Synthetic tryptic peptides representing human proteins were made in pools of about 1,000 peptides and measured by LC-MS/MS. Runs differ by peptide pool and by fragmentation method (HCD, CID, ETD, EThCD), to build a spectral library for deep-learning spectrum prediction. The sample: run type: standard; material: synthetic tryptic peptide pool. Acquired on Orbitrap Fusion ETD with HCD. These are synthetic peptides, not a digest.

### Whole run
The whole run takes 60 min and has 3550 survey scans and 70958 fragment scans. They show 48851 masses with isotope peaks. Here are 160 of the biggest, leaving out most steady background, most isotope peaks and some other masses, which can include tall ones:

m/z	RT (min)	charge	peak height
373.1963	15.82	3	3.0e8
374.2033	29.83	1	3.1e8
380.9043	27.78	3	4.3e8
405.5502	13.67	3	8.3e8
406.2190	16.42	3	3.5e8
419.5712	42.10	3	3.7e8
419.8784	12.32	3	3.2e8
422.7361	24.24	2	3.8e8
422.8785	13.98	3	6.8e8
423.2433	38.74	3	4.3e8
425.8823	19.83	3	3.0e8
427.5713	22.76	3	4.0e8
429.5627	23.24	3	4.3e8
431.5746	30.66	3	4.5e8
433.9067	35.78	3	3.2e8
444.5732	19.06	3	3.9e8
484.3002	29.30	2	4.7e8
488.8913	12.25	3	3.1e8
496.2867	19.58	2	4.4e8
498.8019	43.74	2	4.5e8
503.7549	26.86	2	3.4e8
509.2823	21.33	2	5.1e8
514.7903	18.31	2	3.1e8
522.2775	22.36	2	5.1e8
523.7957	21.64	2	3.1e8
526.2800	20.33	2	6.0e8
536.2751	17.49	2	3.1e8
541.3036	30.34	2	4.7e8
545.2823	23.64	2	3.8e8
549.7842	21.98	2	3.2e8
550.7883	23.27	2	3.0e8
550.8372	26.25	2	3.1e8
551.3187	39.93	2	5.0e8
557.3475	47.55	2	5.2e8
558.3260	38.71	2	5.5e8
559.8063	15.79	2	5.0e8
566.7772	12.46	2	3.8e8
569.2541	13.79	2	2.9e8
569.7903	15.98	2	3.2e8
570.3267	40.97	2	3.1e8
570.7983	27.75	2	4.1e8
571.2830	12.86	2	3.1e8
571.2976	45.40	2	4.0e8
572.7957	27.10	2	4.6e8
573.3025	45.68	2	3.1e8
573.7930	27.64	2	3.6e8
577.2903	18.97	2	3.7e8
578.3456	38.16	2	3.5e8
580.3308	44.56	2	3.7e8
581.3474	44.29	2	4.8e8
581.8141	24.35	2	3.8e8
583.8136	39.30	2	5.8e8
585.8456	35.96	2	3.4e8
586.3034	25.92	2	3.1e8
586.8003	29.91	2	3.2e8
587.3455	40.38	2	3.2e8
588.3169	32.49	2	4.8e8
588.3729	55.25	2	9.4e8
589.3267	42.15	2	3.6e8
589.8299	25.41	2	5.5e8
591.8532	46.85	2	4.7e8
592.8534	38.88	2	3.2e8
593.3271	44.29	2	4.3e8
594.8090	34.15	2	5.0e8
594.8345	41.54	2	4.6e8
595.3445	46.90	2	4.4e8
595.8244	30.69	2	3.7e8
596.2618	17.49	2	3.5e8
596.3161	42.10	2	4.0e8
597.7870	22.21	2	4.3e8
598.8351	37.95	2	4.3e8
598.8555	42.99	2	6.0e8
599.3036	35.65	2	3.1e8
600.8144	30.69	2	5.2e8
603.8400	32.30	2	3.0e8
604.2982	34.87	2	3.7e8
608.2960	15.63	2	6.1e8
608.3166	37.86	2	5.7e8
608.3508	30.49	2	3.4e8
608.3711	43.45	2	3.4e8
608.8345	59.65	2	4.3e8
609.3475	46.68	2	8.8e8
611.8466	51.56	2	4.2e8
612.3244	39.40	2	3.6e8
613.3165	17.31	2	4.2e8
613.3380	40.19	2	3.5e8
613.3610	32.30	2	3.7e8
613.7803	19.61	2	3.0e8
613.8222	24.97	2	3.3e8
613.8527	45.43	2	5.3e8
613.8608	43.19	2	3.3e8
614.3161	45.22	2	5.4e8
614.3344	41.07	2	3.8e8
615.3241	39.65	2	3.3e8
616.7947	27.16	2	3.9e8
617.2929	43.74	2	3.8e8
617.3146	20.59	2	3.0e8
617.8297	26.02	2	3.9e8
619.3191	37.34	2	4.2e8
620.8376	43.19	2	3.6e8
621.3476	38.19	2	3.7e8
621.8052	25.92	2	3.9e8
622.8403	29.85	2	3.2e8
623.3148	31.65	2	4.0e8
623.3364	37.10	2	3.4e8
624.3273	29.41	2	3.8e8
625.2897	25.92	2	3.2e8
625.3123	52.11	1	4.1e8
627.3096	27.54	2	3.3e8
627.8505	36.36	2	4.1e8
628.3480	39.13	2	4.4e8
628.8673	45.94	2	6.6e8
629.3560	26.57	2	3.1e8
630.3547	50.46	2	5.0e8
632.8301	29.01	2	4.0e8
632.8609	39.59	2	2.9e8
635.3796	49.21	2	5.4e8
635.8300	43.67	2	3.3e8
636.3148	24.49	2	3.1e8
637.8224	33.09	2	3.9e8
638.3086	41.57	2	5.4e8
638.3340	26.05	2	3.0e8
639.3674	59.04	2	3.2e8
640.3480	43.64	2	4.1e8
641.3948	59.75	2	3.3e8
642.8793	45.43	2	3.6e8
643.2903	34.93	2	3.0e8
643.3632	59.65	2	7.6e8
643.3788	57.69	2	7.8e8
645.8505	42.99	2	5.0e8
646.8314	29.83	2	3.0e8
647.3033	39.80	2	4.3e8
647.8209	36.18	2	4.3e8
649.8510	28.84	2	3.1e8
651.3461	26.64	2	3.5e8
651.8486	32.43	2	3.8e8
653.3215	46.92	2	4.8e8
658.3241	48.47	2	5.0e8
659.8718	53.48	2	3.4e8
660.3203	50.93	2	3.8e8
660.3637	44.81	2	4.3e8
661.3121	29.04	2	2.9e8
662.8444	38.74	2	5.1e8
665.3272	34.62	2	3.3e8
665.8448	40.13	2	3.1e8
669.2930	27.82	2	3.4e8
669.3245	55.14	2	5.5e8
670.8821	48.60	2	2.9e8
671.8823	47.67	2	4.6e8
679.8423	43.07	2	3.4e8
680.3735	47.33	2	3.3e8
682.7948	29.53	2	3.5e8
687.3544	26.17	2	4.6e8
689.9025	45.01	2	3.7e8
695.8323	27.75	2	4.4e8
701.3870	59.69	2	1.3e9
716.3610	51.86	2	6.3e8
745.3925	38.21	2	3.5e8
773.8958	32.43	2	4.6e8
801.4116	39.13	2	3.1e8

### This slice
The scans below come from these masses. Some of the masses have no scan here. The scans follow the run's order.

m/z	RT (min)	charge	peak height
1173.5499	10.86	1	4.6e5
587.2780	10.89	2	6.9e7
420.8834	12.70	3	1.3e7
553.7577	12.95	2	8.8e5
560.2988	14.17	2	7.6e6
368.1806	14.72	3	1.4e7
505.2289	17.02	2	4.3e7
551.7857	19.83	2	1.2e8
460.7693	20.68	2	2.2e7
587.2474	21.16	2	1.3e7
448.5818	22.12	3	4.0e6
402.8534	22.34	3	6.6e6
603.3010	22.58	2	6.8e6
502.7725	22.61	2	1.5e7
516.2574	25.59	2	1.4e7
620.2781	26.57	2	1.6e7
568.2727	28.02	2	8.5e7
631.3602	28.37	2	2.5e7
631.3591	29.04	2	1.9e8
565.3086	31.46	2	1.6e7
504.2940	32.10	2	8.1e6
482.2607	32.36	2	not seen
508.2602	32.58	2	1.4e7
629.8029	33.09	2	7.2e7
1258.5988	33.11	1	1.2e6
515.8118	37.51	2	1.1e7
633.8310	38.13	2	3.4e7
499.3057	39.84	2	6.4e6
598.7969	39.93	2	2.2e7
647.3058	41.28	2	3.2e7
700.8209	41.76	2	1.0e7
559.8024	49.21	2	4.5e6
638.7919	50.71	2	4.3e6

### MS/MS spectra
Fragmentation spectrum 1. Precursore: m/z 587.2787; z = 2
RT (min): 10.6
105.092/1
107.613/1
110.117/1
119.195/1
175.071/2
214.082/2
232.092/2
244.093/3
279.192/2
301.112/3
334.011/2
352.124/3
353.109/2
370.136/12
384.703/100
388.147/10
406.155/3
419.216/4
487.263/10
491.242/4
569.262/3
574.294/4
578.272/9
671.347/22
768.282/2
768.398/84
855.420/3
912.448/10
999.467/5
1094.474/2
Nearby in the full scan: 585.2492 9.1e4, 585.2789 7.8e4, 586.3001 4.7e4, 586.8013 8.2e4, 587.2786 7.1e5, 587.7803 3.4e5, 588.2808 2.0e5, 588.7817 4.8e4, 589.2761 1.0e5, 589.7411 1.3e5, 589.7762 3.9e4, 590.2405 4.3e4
Candidate: SSSGSPPSPQSR (near certain)
What each peak is:
y4: 487.263
y5: 574.294
y6: 671.347
y7: 768.398
y7++: 384.703
y8: 855.420
y9: 912.448
b2: 175.071
b5: 406.155
y8-H2O++: 419.216
y10-H2O++: 491.242
b3-H2O: 244.093
b4-H2O: 301.112
b5-H2O: 388.147
prec-H2O++: 578.272
int. SSG-H2O: 214.082
int. SSG: 232.092

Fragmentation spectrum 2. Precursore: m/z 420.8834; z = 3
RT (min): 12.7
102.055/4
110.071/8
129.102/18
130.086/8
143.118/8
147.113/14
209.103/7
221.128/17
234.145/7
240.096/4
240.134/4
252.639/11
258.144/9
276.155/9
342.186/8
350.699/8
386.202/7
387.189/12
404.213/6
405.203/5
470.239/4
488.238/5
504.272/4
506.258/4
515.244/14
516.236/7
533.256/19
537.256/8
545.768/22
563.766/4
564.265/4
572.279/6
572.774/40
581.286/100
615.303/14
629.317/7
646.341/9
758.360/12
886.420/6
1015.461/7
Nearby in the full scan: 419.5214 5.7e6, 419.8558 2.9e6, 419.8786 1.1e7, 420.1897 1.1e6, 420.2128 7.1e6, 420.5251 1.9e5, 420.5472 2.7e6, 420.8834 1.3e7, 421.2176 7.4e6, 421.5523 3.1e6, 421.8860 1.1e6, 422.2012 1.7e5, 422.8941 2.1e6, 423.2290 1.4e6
Candidate: VARC[+57.0215]QLEQEK (near certain)
What each peak is:
y1: 147.113
y2: 276.155
y3: 404.213
y4: 533.256
y5: 646.341
y8++: 545.768
y9++: 581.286
b5: 615.303
y1-H2O: 129.102
y1-NH3: 130.086
y2-H2O: 258.144
y3-H2O: 386.202
y3-NH3: 387.189
y4-H2O: 515.244
y5-NH3: 629.317
y8-NH3++: 537.256
y9-H2O++: 572.279
y9-NH3++: 572.774
a2: 143.118
int. ARC[+57.0215]Q: 516.236
E immonium: 102.055

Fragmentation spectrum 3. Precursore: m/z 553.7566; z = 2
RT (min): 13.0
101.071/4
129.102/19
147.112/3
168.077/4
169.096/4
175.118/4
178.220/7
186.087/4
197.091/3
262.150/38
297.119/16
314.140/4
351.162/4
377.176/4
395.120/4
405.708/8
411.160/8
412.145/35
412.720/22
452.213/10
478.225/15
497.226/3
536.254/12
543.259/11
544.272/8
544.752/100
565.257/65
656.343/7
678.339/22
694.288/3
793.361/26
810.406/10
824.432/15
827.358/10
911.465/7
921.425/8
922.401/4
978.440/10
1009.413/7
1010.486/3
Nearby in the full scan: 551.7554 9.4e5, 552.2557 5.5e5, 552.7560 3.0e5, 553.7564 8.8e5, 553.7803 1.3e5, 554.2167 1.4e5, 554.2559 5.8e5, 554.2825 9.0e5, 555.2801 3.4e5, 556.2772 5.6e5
Candidate: QGQDLSTDSR (near certain)
What each peak is:
y1: 175.118
y2: 262.150
y3: 377.176
y4: 478.225
y5: 565.257
y6: 678.339
y7: 793.361
y8: 921.425
y9: 978.440
b2: 186.087
b3: 314.140
y8-H2O++: 452.213
b2-H2O: 168.077
b3-NH3: 297.119
b4-H2O: 411.160
b4-NH3: 412.145
b8-H2O: 827.358
a1: 101.071
prec-H2O++: 544.752

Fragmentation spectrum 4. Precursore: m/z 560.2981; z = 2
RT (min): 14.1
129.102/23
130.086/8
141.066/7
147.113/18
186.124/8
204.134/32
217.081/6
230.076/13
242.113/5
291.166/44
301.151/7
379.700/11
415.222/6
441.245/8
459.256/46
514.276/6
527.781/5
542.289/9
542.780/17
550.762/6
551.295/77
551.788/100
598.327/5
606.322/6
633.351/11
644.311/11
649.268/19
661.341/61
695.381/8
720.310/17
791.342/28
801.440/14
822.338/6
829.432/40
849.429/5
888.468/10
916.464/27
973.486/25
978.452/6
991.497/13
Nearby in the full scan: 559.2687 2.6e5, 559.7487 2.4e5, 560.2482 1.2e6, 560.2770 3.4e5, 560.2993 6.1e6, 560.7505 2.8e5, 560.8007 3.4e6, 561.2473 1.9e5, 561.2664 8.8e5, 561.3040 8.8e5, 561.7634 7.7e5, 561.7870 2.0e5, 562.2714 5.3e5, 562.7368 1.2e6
Candidate: QGRTAFPASGK (near certain)
What each peak is:
y1: 147.113
y2: 204.134
y3: 291.166
y5: 459.256
y6: 606.322
b5: 514.276
b6: 661.341
b7++: 379.700
b8: 829.432
b8++: 415.222
b9: 916.464
b10: 973.486
y1-H2O: 129.102
y1-NH3: 130.086
y2-H2O: 186.124
y5-H2O: 441.245
b6-NH3: 644.311
a6: 633.351
a8: 801.440
a9: 888.468
prec-H2O++: 551.295
prec-NH3++: 551.788

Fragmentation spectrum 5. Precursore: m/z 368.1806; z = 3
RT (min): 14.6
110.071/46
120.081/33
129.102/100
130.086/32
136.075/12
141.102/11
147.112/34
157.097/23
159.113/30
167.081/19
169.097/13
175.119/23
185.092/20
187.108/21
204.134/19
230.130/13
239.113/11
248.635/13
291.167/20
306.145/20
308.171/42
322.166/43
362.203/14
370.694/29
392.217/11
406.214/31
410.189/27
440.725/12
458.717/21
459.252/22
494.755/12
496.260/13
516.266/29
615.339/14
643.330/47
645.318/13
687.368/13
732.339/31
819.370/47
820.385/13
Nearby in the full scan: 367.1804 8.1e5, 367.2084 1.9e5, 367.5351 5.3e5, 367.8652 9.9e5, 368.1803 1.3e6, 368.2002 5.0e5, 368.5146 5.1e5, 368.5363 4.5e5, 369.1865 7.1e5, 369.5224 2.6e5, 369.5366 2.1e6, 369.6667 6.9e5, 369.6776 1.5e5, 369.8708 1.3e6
Candidate: VSPSSEGHFR (near certain)
What each peak is:
y1: 175.119
y3: 459.252
y3++: 230.130
y4: 516.266
y5: 645.318
y6: 732.339
y7: 819.370
y7++: 410.189
y8++: 458.717
y8+++: 306.145
b2: 187.108
b2-H2O: 169.097
a2: 159.113
H immonium: 110.071
F immonium: 120.081
y7 isotope: 820.385

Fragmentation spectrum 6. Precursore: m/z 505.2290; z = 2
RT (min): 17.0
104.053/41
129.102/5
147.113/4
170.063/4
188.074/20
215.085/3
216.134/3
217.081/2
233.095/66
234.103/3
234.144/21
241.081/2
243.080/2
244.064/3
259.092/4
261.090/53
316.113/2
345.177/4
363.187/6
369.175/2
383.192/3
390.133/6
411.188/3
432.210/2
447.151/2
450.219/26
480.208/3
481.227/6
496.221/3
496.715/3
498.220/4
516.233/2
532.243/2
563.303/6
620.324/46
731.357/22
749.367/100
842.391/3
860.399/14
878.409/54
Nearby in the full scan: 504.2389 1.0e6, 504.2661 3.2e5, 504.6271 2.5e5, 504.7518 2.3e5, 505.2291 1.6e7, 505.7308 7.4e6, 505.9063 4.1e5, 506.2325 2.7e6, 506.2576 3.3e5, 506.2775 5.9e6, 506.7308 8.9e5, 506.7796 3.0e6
Candidate: MEEGLSESK (near certain)
What each peak is:
y1: 147.113
y2: 234.144
y3: 363.187
y4: 450.219
y5: 563.303
y6: 620.324
y7: 749.367
y8: 878.409
b2: 261.090
b3: 390.133
b4: 447.151
y1-H2O: 129.102
y2-H2O: 216.134
y3-H2O: 345.177
y4-H2O: 432.210
y7-H2O: 731.357
y8-H2O: 860.399
b2-H2O: 243.080
a2: 233.095
prec-H2O++: 496.221
prec-NH3++: 496.715
int. SE: 217.081
int. EE-H2O: 241.081
int. EE: 259.092
int. EEG: 316.113
M immonium: 104.053
a2 isotope: 234.103

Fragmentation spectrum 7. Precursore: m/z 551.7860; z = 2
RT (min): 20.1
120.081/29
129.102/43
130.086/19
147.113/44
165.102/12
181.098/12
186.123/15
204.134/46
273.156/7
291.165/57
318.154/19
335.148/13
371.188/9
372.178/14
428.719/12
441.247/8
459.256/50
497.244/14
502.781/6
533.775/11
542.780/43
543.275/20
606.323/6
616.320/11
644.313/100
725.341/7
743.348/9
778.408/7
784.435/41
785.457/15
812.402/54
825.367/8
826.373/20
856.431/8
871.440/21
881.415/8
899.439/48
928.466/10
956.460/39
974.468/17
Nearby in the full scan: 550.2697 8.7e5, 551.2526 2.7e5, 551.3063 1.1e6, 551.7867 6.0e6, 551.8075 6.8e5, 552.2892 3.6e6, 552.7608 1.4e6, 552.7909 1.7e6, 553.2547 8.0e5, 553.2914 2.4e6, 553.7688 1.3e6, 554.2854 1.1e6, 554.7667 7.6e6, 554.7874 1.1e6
Compared with scan 4, the neutral mass is about 17.02 Da lighter. Recurring here: scan 4's y1, y2, y3, y5 and y6. Moved by the same mass, divided by the ion's charge: that scan's b5 to 497.244, b6 to 644.313, b7++ to 371.188, b8 to 812.402, b9 to 899.439.
Candidate: [-17.0265]-QGRTAFPASGK (near certain)
What each peak is:
y1: 147.113
y2: 204.134
y3: 291.165
y5: 459.256
y6: 606.323
y8: 778.408
b5: 497.244
b6: 644.313
b7++: 371.188
b8: 812.402
b9: 899.439
b10: 956.460
y1-H2O: 129.102
y1-NH3: 130.086
y2-H2O: 186.123
y3-H2O: 273.156
y5-H2O: 441.247
a6: 616.320
a9: 871.440
a10: 928.466
prec-H2O++: 542.780
prec-NH3++: 543.275
F immonium: 120.081

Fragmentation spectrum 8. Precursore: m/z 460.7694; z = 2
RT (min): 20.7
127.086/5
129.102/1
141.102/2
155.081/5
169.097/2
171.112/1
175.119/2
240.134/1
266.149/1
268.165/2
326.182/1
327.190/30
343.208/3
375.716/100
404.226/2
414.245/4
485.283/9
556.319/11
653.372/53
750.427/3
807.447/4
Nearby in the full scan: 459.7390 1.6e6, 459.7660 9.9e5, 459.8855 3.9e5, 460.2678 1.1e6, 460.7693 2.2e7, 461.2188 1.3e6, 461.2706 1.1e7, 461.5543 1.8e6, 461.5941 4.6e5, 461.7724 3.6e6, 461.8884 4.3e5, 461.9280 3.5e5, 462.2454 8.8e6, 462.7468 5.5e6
Candidate: LGPPAAAPAR (near certain)
What each peak is:
y1: 175.119
y3: 343.208
y4: 414.245
y5: 485.283
y6: 556.319
y7: 653.372
y7++: 327.190
y8: 750.427
y8++: 375.716
y9: 807.447
y9++: 404.226
b2: 171.112
b3: 268.165
y3-NH3: 326.182
int. GP-CO: 127.086
int. PA-CO: 141.102
int. GP: 155.081
int. PA: 169.097
int. PAA: 240.134
int. PPA: 266.149

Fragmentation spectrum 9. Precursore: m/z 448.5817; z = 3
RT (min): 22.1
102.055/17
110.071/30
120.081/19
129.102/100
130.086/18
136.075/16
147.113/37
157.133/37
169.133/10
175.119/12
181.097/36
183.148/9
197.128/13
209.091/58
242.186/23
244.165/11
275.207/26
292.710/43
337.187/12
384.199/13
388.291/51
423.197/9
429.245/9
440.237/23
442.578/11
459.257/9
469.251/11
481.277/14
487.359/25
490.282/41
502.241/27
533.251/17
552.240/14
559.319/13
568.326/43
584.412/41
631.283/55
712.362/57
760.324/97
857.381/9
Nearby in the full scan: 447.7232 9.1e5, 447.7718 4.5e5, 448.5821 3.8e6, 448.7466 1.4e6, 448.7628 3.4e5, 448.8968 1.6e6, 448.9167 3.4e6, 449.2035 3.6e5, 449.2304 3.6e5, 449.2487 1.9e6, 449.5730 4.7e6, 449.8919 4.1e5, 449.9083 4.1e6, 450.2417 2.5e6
Candidate: [-17.0265]-QPGVHEEPVLKK (near certain)
What each peak is:
y1: 147.113
y2: 275.207
y3: 388.291
y4: 487.359
y5: 584.412
y5++: 292.710
y8++: 490.282
y10++: 568.326
b2: 209.091
b5: 502.241
b6: 631.283
b7: 760.324
b8: 857.381
y1-H2O: 129.102
y1-NH3: 130.086
y8-H2O++: 481.277
y10-H2O++: 559.319
a2: 181.097
prec-H2O+++: 442.578
int. PV-CO: 169.133
int. PV: 197.128
int. LK: 242.186
int. GVHE: 423.197
E immonium: 102.055
H immonium: 110.071

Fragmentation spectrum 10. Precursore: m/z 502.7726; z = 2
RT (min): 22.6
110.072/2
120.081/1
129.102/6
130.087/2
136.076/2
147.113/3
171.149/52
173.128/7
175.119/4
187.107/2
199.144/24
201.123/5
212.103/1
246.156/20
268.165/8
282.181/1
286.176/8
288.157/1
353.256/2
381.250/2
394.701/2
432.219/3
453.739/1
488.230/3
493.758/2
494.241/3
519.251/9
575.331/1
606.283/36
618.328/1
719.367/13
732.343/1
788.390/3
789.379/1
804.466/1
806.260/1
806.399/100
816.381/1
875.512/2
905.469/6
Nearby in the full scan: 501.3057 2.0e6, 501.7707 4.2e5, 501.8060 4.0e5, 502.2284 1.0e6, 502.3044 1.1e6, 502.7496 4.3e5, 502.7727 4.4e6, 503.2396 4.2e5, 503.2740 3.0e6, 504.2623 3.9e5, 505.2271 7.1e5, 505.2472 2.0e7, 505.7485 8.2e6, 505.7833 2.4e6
Candidate: VVSLSSADAR (near certain)
What each peak is:
y1: 175.119
y2: 246.156
y4: 432.219
y5: 519.251
y6: 606.283
y7: 719.367
y8: 806.399
y9: 905.469
b2: 199.144
b3: 286.176
y8-H2O: 788.390
y8-NH3: 789.379
y8-H2O++: 394.701
b3-H2O: 268.165
b4-H2O: 381.250
a2: 171.149
int. SL-CO: 173.128
int. VS: 187.107
int. SL: 201.123
int. SLS: 288.157

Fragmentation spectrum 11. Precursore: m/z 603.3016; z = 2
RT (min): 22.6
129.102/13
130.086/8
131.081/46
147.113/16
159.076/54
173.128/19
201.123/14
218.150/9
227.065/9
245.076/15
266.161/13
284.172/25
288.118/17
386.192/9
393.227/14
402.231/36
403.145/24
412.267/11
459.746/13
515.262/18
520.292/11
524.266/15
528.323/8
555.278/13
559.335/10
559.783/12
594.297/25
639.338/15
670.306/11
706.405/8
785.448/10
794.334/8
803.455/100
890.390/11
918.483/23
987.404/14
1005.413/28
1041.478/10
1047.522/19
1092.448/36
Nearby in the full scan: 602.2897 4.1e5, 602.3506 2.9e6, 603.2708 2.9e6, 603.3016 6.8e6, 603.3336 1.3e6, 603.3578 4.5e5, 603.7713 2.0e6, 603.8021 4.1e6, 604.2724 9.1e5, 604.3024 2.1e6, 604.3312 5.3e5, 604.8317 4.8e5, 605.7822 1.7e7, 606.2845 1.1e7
Candidate: SAEDPFFKHK (near certain)
What each peak is:
y1: 147.113
y2: 284.172
y3: 412.267
y4: 559.335
y5: 706.405
y6: 803.455
y6++: 402.231
y7: 918.483
y7++: 459.746
y8: 1047.522
y8++: 524.266
y9++: 559.783
b2: 159.076
b3: 288.118
b4: 403.145
b7: 794.334
y1-H2O: 129.102
y1-NH3: 130.086
y2-H2O: 266.161
y8-H2O++: 515.262
b9-H2O: 1041.478
a2: 131.081
prec-H2O++: 594.297
int. ED-H2O: 227.065
int. ED: 245.076
int. PFFK: 520.292

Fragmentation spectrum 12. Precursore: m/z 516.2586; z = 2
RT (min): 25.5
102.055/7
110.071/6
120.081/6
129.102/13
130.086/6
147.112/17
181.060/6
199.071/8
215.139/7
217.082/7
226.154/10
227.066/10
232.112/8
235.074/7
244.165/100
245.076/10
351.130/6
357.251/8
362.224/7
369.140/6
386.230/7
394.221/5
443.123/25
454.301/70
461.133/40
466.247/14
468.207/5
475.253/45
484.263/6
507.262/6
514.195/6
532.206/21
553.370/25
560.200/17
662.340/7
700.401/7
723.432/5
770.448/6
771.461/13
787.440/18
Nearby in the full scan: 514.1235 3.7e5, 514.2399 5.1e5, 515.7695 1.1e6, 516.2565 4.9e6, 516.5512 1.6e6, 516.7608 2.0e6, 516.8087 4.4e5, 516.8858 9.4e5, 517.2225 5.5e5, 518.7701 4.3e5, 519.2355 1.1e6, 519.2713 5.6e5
Candidate: EDSM[+15.9949]VPLPK (near certain)
What each peak is:
y1: 147.112
y2: 244.165
y3: 357.251
y4: 454.301
y5: 553.370
y6: 700.401
y7: 787.440
y7++: 394.221
b2: 245.076
y1-H2O: 129.102
y1-NH3: 130.086
y2-H2O: 226.154
y7-CH4SO: 723.432
y7-CH4SO++: 362.224
b2-H2O: 227.066
b4-H2O: 461.133
b5-H2O: 560.200
a1: 102.055
a2: 217.082
prec-CH4SO++: 484.263
int. SM[+15.9949]: 235.074

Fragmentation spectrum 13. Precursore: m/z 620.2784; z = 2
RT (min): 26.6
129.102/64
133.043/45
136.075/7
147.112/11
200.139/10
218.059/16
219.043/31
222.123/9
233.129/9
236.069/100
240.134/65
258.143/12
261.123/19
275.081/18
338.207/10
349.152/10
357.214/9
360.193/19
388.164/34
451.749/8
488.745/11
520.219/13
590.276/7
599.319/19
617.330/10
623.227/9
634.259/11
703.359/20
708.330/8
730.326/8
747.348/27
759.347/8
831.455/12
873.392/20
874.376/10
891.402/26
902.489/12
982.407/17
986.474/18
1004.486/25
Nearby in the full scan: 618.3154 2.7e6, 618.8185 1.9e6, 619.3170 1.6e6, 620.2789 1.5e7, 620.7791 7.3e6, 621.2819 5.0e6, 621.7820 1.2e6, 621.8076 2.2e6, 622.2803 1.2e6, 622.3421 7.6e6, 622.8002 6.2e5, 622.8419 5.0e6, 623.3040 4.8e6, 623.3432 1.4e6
Candidate: EKPYVC[+57.0215]NLC[+57.0215]G (toss-up); or EKPYVC[+57.0215]NIC[+57.0215]G (long shot)
What each peak is for the first candidate:
y2: 236.069
y3: 349.152
y5: 623.227
y8: 982.407
b2: 258.143
b5: 617.330
b7: 891.402
b8: 1004.486
y2-H2O: 218.059
b2-H2O: 240.134
b5-H2O: 599.319
b6-H2O: 759.347
b7-H2O: 873.392
b7-NH3: 874.376
b8-H2O: 986.474
int. PY-CO: 233.129
int. PY: 261.123
int. C[+57.0215]N: 275.081
int. PYV: 360.193
int. C[+57.0215]NL: 388.164
int. PYVC[+57.0215]: 520.219
int. PYVC[+57.0215]N: 634.259
int. PYVC[+57.0215]NL: 747.348
C(cam) immonium: 133.043
Y immonium: 136.075

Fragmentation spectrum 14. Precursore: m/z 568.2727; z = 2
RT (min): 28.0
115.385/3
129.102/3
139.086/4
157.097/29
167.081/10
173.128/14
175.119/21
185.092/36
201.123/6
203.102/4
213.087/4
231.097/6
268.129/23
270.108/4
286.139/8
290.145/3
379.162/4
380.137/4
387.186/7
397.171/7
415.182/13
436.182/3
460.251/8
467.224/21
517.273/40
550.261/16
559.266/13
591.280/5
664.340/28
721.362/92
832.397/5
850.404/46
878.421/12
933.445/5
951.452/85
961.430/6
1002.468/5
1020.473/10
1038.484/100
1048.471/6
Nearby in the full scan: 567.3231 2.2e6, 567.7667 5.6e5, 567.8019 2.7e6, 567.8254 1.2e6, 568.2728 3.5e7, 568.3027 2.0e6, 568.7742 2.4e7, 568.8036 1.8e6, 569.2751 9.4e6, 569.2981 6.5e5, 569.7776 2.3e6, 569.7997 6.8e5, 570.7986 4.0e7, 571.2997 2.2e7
Candidate: PSTEGFGGLDR (near certain)
What each peak is:
y1: 175.119
y2: 290.145
y4: 460.251
y5: 517.273
y6: 664.340
y7: 721.362
y8: 850.404
y9: 951.452
y10: 1038.484
b2: 185.092
b3: 286.139
b4: 415.182
b10: 961.430
y8-H2O: 832.397
y9-H2O: 933.445
y9-H2O++: 467.224
y10-H2O: 1020.473
b2-H2O: 167.081
b3-H2O: 268.129
b4-H2O: 397.171
a2: 157.097
a4: 387.186
prec-H2O++: 559.266
int. TE-CO: 203.102
int. TE-H2O: 213.087
int. TE: 231.097

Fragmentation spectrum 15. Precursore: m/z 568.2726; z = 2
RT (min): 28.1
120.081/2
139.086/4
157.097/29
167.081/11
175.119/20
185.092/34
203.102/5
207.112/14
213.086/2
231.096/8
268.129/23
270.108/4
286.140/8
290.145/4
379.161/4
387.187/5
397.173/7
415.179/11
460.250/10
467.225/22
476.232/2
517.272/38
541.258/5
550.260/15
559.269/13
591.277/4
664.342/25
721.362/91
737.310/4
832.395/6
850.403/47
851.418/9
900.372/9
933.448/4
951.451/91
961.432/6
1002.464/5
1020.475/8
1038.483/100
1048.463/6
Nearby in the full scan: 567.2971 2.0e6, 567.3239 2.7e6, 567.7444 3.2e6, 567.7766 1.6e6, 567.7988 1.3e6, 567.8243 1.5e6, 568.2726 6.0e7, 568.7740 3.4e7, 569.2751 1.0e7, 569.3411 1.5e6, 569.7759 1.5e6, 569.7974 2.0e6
The same precursor as scan 14 and at about the same time. The peaks in common include scan 14's y2, y4, y5, y6, y7, y8, y9 and y10.
Candidate: PSTEGFGGLDR (near certain)
What each peak is:
y1: 175.119
y2: 290.145
y4: 460.250
y5: 517.272
y6: 664.342
y7: 721.362
y8: 850.403
y9: 951.451
y9++: 476.232
y10: 1038.483
b2: 185.092
b3: 286.140
b4: 415.179
b10: 961.432
y8-H2O: 832.395
y9-H2O: 933.448
y9-H2O++: 467.225
y10-H2O: 1020.475
b2-H2O: 167.081
b3-H2O: 268.129
b4-H2O: 397.173
a2: 157.097
a4: 387.187
prec-H2O++: 559.269
int. TE-CO: 203.102
int. TE-H2O: 213.086
int. TE: 231.096
F immonium: 120.081
y8 isotope: 851.418

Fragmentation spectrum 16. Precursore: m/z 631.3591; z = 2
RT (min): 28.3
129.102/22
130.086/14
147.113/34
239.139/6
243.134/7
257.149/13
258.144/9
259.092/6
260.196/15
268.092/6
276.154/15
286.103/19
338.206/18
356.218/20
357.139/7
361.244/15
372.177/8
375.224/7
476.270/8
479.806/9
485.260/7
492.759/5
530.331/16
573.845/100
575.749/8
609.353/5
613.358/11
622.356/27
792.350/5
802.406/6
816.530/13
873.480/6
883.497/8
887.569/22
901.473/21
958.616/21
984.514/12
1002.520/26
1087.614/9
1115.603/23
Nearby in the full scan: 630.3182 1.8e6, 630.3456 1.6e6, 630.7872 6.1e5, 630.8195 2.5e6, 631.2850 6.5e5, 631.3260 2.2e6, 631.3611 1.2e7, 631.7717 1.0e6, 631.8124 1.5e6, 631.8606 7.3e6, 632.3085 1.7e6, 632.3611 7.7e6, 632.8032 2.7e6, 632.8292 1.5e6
Candidate: DSTAASRLVTLK (near certain)
What each peak is:
y1: 147.113
y2: 260.196
y3: 361.244
y7: 816.530
y8: 887.569
y9++: 479.806
y10++: 530.331
y11++: 573.845
b8: 802.406
b9: 901.473
b10: 1002.520
b11: 1115.603
y1-H2O: 129.102
y1-NH3: 130.086
b3-H2O: 286.103
b4-H2O: 357.139
b10-H2O: 984.514
b10-H2O++: 492.759
a9: 873.480
a11: 1087.614
prec-H2O++: 622.356

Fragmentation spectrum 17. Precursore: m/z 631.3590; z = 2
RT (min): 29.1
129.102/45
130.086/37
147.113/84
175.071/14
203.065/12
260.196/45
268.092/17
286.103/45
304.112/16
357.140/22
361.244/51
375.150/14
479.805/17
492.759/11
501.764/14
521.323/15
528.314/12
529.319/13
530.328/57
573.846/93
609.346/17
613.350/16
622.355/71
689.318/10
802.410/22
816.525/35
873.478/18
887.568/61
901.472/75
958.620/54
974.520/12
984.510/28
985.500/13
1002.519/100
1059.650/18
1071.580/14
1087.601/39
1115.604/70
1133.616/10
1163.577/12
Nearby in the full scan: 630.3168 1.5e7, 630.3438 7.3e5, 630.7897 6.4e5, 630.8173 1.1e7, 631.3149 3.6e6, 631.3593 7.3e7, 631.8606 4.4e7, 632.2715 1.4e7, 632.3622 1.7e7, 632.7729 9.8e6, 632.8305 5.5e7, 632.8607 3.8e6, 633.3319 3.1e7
The same precursor as scan 16. Shared peaks include that scan's y1, y2, y3, y7, y8, y9++, y10++ and y11++.
Candidate: DSTAASRLVTLK (near certain)
What each peak is:
y1: 147.113
y2: 260.196
y3: 361.244
y7: 816.525
y8: 887.568
y9++: 479.805
y10: 1059.650
y10++: 530.328
y11++: 573.846
b2: 203.065
b3: 304.112
b4: 375.150
b7: 689.318
b8: 802.410
b9: 901.472
b10: 1002.519
b10++: 501.764
b11: 1115.604
y1-H2O: 129.102
y1-NH3: 130.086
y10-H2O++: 521.323
b3-H2O: 286.103
b4-H2O: 357.140
b10-H2O: 984.510
b10-NH3: 985.500
b10-H2O++: 492.759
a2: 175.071
a9: 873.478
a10: 974.520
a11: 1087.601
prec-H2O++: 622.355

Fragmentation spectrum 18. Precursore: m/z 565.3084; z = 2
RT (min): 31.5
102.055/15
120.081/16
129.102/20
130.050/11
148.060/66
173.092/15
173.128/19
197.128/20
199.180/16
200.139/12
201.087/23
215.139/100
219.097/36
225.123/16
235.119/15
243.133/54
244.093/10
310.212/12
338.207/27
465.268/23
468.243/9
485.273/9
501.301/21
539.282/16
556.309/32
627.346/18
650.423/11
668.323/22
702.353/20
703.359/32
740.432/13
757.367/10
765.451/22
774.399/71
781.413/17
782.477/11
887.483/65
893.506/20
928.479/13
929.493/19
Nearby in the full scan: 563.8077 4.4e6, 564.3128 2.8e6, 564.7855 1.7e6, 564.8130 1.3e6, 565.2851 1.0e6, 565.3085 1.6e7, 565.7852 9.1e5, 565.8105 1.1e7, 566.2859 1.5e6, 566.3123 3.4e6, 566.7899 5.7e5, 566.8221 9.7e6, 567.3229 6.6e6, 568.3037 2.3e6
Candidate: ELIAKLDQAE (near certain)
What each peak is:
y1: 148.060
y2: 219.097
y6: 703.359
y7: 774.399
y8: 887.483
b2: 243.133
y1-H2O: 130.050
y2-H2O: 201.087
y7-NH3: 757.367
b2-H2O: 225.123
b3-H2O: 338.207
b6-H2O: 650.423
b7-H2O: 765.451
b8-H2O: 893.506
a1: 102.055
a2: 215.139
int. AK: 200.139
int. DQ: 244.093
int. KLDQ: 485.273

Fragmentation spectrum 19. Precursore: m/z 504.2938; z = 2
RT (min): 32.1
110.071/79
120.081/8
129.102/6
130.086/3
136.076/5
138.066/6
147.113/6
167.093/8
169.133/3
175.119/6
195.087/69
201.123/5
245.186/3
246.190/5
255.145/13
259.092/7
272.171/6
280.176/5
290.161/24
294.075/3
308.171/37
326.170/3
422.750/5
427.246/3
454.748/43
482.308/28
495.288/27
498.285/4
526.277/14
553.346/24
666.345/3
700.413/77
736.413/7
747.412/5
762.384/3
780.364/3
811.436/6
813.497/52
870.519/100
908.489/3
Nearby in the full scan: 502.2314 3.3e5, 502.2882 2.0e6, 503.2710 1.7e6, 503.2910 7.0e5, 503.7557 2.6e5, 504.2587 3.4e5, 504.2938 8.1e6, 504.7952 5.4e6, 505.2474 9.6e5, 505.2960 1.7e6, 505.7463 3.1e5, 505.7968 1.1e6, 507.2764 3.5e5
Candidate: HGIFAPLPR (near certain)
What each peak is:
y1: 175.119
y2: 272.171
y4: 482.308
y5: 553.346
y6: 700.413
y7: 813.497
y8: 870.519
b2: 195.087
b3: 308.171
b5: 526.277
b7: 736.413
y2-NH3: 255.145
y8-NH3++: 427.246
b3-H2O: 290.161
a2: 167.093
a3: 280.176
a5: 498.285
prec-H2O++: 495.288
H immonium: 110.071
F immonium: 120.081

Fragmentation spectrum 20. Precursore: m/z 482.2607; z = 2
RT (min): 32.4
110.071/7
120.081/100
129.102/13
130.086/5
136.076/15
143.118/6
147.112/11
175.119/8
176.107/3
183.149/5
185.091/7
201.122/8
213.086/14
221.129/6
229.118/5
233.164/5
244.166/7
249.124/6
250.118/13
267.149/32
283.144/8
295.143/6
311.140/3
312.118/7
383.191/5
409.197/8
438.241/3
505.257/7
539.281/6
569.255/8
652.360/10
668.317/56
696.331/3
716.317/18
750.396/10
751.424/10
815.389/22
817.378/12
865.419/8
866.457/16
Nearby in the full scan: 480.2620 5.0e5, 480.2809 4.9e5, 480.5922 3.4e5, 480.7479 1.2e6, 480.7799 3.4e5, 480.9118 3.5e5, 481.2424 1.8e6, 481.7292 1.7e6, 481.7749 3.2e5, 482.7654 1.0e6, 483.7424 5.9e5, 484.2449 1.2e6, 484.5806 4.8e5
Candidate: no confident match

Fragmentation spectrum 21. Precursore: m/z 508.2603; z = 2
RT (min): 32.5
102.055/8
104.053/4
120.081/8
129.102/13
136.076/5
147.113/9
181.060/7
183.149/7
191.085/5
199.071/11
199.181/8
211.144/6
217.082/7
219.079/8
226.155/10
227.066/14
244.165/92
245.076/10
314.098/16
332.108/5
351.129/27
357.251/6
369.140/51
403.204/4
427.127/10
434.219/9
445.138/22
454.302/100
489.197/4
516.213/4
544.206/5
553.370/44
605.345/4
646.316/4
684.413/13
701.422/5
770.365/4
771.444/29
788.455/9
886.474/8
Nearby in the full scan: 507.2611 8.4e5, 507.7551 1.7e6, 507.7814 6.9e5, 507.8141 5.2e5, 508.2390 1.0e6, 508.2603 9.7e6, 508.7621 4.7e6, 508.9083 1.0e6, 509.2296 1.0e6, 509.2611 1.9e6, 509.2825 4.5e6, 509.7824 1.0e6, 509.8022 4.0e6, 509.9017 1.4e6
Relative to scan 12, this peptide measures about 16.00 Da lighter. Shared peaks include scan 12's b2, y1, y2, y3, y4 and y5. Moved by the same mass: scan 12's y6 to 684.413, y7 to 771.444.
Candidate: EDSMVPLPK (near certain)
What each peak is:
y1: 147.113
y2: 244.165
y3: 357.251
y4: 454.302
y5: 553.370
y6: 684.413
y7: 771.444
y8: 886.474
b2: 245.076
b3: 332.108
y1-H2O: 129.102
y2-H2O: 226.155
b2-H2O: 227.066
b3-H2O: 314.098
b4-H2O: 445.138
b5-H2O: 544.206
a1: 102.055
a2: 217.082
int. PL-CO: 183.149
int. SM-CO: 191.085
int. PL: 211.144
int. SM: 219.079
M immonium: 104.053

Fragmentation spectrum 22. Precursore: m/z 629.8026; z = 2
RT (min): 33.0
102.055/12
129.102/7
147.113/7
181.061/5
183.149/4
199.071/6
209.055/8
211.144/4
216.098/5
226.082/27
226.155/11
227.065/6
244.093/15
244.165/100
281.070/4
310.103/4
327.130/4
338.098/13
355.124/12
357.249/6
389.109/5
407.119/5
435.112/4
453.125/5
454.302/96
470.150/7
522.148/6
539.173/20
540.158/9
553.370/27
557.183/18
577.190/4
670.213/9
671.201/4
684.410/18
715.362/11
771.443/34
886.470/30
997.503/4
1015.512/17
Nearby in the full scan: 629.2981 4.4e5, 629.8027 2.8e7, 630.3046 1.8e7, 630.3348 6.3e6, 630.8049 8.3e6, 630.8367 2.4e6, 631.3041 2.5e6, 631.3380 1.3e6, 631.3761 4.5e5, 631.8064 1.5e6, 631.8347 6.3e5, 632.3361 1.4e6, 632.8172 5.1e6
Relative to scan 21, the neutral mass is about 243.08 Da heavier. Shared peaks include scan 21's y1, y2, y3, y4, y5, y6, y7 and y8.
Candidate: ENEDSMVPLPK (near certain)
What each peak is:
y1: 147.113
y2: 244.165
y3: 357.249
y4: 454.302
y5: 553.370
y6: 684.410
y7: 771.443
y8: 886.470
y9: 1015.512
b2: 244.093
y1-H2O: 129.102
y2-H2O: 226.155
y9-H2O: 997.503
b2-H2O: 226.082
b2-NH3: 227.065
b3-H2O: 355.124
b4-H2O: 470.150
b5-H2O: 557.183
a1: 102.055
a2: 216.098
int. PL-CO: 183.149
int. PL: 211.144

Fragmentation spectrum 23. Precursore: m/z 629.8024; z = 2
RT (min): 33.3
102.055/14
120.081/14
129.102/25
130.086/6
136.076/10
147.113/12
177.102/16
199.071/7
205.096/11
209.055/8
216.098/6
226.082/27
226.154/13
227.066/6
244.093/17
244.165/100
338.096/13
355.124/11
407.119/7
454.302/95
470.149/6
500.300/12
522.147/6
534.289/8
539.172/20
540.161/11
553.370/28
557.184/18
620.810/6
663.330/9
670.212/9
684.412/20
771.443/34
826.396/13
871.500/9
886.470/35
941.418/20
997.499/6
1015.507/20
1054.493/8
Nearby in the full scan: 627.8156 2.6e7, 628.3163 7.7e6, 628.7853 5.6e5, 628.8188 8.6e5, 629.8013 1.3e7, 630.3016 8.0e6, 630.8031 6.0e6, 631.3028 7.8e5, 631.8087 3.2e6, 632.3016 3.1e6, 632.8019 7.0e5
The same precursor as scan 22 and at about the same time. Shared peaks include scan 22's y1, y2, y4, y5, y6, y7, y8 and y9.
Candidate: ENEDSMVPLPK (near certain)
What each peak is:
y1: 147.113
y2: 244.165
y4: 454.302
y5: 553.370
y6: 684.412
y7: 771.443
y8: 886.470
y9: 1015.507
b2: 244.093
y1-H2O: 129.102
y1-NH3: 130.086
y2-H2O: 226.154
y9-H2O: 997.499
b2-H2O: 226.082
b2-NH3: 227.066
b3-H2O: 355.124
b4-H2O: 470.149
b5-H2O: 557.184
a1: 102.055
a2: 216.098

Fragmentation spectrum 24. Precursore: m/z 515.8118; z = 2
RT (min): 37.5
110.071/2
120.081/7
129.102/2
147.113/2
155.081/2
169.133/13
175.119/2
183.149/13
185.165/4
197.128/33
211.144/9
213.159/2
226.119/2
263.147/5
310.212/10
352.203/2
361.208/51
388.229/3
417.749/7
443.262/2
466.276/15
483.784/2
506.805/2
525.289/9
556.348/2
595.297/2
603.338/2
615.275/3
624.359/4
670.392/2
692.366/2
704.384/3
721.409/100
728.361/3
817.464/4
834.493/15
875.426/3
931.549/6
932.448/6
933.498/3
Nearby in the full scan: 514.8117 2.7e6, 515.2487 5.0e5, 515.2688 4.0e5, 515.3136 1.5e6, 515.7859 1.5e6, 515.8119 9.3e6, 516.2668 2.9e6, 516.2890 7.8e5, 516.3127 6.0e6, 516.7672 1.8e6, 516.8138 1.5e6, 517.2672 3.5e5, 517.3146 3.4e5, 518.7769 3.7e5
Candidate: VPIPVHVNR (near certain)
What each peak is:
y1: 175.119
y3: 388.229
y4: 525.289
y4++: 263.147
y5: 624.359
y6: 721.409
y6++: 361.208
y7: 834.493
y7++: 417.749
y8: 931.549
y8++: 466.276
b2: 197.128
b3: 310.212
y6-NH3: 704.384
y7-NH3: 817.464
a2: 169.133
prec-H2O++: 506.805
int. PI-CO: 183.149
int. PI: 211.144
H immonium: 110.071

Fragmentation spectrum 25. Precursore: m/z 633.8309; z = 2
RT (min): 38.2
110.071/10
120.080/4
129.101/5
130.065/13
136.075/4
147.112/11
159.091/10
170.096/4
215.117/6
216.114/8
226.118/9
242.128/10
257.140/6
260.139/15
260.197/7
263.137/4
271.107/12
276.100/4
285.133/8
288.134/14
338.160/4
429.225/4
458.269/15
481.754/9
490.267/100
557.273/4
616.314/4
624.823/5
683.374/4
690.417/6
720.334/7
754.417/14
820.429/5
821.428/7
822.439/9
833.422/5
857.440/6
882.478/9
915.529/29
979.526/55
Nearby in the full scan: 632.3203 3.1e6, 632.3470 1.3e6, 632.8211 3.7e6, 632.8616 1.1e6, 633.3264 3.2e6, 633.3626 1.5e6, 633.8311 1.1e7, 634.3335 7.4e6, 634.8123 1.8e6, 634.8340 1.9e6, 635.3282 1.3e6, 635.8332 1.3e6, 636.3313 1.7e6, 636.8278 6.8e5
Candidate: WTPQAM[+15.9949]LYLK (near certain)
What each peak is:
y1: 147.112
y2: 260.197
y5: 683.374
y6: 754.417
y7: 882.478
y8: 979.526
y8++: 490.267
b2: 288.134
y1-H2O: 129.101
y6-CH4SO: 690.417
y8-CH4SO: 915.529
y8-CH4SO++: 458.269
y8-NH3++: 481.754
a2: 260.139
prec-H2O++: 624.823
int. PQ: 226.118
int. PQAM[+15.9949]L: 557.273
int. PQAM[+15.9949]LY: 720.334
Y immonium: 136.075
W immonium: 159.091

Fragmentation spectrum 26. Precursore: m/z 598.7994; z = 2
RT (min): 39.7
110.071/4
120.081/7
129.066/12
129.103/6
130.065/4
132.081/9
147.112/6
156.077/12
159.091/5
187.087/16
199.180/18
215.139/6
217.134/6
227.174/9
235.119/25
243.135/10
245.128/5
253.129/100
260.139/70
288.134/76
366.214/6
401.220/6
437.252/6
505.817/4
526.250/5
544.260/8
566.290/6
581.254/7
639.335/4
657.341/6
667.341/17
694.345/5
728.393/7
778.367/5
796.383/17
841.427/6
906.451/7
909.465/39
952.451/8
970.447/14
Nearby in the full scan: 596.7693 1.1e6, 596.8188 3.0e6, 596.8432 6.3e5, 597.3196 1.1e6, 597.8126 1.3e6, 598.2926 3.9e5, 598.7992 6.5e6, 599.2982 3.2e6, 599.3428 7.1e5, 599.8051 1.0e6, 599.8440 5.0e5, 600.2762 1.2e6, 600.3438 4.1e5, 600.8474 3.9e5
Candidate: TWLETEALPH (near certain)
What each peak is:
y1: 156.077
y2: 253.129
y3: 366.214
y4: 437.252
y5: 566.290
y6: 667.341
y7: 796.383
y8: 909.465
b2: 288.134
b3: 401.220
y2-H2O: 235.119
y7-H2O: 778.367
a2: 260.139
int. LE-CO: 215.139
int. LE: 243.135
H immonium: 110.071
W immonium: 159.091

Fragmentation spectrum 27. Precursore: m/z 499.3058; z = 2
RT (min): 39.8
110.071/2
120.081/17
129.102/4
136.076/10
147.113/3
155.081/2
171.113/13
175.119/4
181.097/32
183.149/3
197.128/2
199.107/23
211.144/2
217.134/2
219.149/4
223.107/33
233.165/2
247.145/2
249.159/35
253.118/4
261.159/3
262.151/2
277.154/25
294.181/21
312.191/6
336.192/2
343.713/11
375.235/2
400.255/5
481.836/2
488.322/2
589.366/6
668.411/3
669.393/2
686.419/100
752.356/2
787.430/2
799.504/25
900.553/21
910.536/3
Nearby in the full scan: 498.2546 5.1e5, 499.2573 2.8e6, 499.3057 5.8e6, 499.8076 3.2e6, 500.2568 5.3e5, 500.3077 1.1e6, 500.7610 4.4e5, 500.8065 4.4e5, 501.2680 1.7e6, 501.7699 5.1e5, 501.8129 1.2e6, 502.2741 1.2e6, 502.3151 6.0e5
Candidate: PTLPTLLSR (near certain)
What each peak is:
y1: 175.119
y2: 262.151
y3: 375.235
y4: 488.322
y5: 589.366
y6: 686.419
y6++: 343.713
y7: 799.504
y7++: 400.255
y8: 900.553
b2: 199.107
b3: 312.191
y6-H2O: 668.411
y6-NH3: 669.393
b2-H2O: 181.097
b3-H2O: 294.181
a2: 171.113
int. LP-CO: 183.149
int. LP: 211.144

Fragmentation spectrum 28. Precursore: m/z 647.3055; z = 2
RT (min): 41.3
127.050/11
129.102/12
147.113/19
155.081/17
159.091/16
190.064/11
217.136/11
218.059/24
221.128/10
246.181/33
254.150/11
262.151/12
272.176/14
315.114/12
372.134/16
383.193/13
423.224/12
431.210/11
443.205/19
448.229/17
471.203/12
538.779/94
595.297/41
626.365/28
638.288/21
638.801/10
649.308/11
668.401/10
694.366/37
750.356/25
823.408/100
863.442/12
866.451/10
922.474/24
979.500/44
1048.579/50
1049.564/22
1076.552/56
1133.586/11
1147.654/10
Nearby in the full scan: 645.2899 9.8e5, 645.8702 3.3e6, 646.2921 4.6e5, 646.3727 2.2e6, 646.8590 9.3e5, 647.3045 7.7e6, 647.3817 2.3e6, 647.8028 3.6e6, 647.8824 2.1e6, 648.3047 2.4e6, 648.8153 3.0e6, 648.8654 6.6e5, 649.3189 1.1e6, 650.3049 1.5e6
Candidate: C[+57.0215]GPGVEVFWSR (near certain)
What each peak is:
y2: 262.151
y3: 448.229
y4: 595.297
y5: 694.366
y6: 823.408
y7: 922.474
y8: 979.500
y9: 1076.552
y9++: 538.779
y10: 1133.586
b2: 218.059
b3: 315.114
b4: 372.134
b5: 471.203
a2: 190.064
a5: 443.205
int. GP: 155.081
int. PGV: 254.150
int. PGVE: 383.193
W immonium: 159.091

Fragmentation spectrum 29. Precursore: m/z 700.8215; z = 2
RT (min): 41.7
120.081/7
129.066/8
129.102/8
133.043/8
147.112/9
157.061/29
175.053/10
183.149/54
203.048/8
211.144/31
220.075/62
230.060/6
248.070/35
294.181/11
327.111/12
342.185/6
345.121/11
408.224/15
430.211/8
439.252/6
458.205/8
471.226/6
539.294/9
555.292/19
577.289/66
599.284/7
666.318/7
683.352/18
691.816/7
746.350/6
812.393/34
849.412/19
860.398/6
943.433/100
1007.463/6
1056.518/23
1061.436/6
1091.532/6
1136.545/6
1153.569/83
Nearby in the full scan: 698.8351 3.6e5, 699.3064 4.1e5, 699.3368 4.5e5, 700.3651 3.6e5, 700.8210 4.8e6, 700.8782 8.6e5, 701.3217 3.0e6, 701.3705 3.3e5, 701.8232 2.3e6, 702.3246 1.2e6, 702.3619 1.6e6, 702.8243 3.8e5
Candidate: C[+57.0215]SPIMEQFNFK (near certain)
What each peak is:
y1: 147.112
y2: 294.181
y3: 408.224
y4: 555.292
y5: 683.352
y6: 812.393
y7: 943.433
y8: 1056.518
y9: 1153.569
y9++: 577.289
b2: 248.070
b3: 345.121
b4: 458.205
y1-H2O: 129.102
y5-NH3: 666.318
y9-NH3: 1136.545
b2-H2O: 230.060
b3-H2O: 327.111
a1: 133.043
a2: 220.075
a4: 430.211
prec-H2O++: 691.816
int. PI-CO: 183.149
int. PI: 211.144
int. PIM: 342.185
int. PIME: 471.226
int. PIMEQ: 599.284
int. PIMEQF: 746.350
F immonium: 120.081

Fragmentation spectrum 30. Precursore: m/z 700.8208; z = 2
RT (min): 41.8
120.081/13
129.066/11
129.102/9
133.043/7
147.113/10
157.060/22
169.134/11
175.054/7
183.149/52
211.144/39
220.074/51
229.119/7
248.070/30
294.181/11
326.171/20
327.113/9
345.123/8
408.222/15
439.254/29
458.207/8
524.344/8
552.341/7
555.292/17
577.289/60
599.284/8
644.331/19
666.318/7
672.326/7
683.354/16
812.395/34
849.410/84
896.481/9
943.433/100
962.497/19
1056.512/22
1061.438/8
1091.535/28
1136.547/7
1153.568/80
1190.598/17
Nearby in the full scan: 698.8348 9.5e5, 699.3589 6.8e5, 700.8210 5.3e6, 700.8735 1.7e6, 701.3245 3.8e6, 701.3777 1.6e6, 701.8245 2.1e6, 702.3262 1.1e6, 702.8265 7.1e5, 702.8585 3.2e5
Same precursor as scan 29 and at about the same time. The peaks in common include that scan's y3, y4, y5, y6, y7, y8, y9 and y9++.
Candidate: C[+57.0215]SPIMEQFNFK (near certain)
What each peak is:
y1: 147.113
y2: 294.181
y3: 408.222
y4: 555.292
y5: 683.354
y6: 812.395
y7: 943.433
y8: 1056.512
y9: 1153.568
y9++: 577.289
b2: 248.070
b3: 345.123
b4: 458.207
y1-H2O: 129.102
y5-NH3: 666.318
y9-NH3: 1136.547
b3-H2O: 327.113
a1: 133.043
a2: 220.074
int. PI-CO: 183.149
int. PI: 211.144
int. PIMEQ: 599.284
F immonium: 120.081

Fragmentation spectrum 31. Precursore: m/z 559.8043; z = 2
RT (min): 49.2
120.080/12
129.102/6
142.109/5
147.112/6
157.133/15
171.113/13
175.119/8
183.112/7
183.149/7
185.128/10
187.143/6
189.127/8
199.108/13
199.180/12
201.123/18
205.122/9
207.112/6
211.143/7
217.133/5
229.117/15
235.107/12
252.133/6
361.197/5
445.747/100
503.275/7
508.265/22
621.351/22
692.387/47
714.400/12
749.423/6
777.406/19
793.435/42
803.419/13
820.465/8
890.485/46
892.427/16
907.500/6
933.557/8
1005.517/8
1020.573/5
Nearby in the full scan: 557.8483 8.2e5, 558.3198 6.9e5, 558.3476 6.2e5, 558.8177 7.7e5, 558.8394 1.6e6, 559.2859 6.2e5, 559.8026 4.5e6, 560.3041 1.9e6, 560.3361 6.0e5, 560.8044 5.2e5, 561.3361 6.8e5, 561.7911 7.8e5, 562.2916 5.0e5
Candidate: LDPTAIFWR (near certain)
What each peak is:
y1: 175.119
y2: 361.197
y3: 508.265
y4: 621.351
y5: 692.387
y6: 793.435
y7: 890.485
y7++: 445.747
y8: 1005.517
b2: 229.117
a2: 201.123
int. AI-CO: 157.133
int. PT-CO: 171.113
int. AI: 185.128
int. PT: 199.108
F immonium: 120.080

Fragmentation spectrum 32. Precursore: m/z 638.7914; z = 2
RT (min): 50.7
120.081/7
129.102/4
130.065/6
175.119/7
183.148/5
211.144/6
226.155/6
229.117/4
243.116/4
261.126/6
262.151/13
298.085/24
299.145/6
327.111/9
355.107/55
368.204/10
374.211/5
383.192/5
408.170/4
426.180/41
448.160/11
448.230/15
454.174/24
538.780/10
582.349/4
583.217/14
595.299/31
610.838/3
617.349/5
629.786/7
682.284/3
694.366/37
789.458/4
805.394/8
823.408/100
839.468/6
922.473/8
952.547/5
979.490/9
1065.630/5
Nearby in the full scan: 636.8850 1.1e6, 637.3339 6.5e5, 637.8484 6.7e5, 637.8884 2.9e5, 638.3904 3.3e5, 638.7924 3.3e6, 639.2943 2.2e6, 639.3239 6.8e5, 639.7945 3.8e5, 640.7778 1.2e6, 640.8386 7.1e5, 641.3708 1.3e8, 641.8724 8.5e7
Relative to scan 28, the neutral mass is about 17.03 Da lighter. The peaks in common include that scan's y2, y3, y4, y5, y6, y7, y8 and y9++. Moved by the same mass: that scan's b3 to 298.085, b4 to 355.107, b5 to 454.174.
Candidate: C[+39.9949]GPGVEVFWSR (likely)
What each peak is:
y1: 175.119
y2: 262.151
y3: 448.230
y4: 595.299
y5: 694.366
y6: 823.408
y7: 922.473
y8: 979.490
y9++: 538.780
b3: 298.085
b4: 355.107
b5: 454.174
b6: 583.217
b7: 682.284
y6-H2O: 805.394
a4: 327.111
a5: 426.180
prec-H2O++: 629.786
int. VE: 229.117
int. PGVE: 383.192
F immonium: 120.081

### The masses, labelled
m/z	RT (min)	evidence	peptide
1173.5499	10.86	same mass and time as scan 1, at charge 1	SSSGSPPSPQSR
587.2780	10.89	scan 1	SSSGSPPSPQSR
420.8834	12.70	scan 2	VARC[+57.0215]QLEQEK
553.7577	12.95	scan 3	QGQDLSTDSR
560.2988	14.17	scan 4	QGRTAFPASGK
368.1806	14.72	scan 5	VSPSSEGHFR
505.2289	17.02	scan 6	MEEGLSESK
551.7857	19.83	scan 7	[-17.0265]-QGRTAFPASGK
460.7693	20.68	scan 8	LGPPAAAPAR
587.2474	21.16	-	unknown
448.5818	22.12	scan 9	[-17.0265]-QPGVHEEPVLKK
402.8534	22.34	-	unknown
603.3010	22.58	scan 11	SAEDPFFKHK
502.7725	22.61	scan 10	VVSLSSADAR
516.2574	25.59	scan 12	EDSM[+15.9949]VPLPK
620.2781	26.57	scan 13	EKPYVC[+57.0215]NLC[+57.0215]G (I or L uncertain)
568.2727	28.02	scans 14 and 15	PSTEGFGGLDR
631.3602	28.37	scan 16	DSTAASRLVTLK
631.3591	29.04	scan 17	DSTAASRLVTLK
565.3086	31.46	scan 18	ELIAKLDQAE
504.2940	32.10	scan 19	HGIFAPLPR
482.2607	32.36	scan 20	unknown
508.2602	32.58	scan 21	EDSMVPLPK
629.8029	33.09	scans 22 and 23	ENEDSMVPLPK
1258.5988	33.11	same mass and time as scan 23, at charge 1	ENEDSMVPLPK
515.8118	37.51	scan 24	VPIPVHVNR
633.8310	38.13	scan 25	WTPQAM[+15.9949]LYLK
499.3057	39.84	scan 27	PTLPTLLSR
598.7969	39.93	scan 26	TWLETEALPH
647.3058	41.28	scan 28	C[+57.0215]GPGVEVFWSR
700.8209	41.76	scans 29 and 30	C[+57.0215]SPIMEQFNFK
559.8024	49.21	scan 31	LDPTAIFWR
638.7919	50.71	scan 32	C[+39.9949]GPGVEVFWSR (uncertain)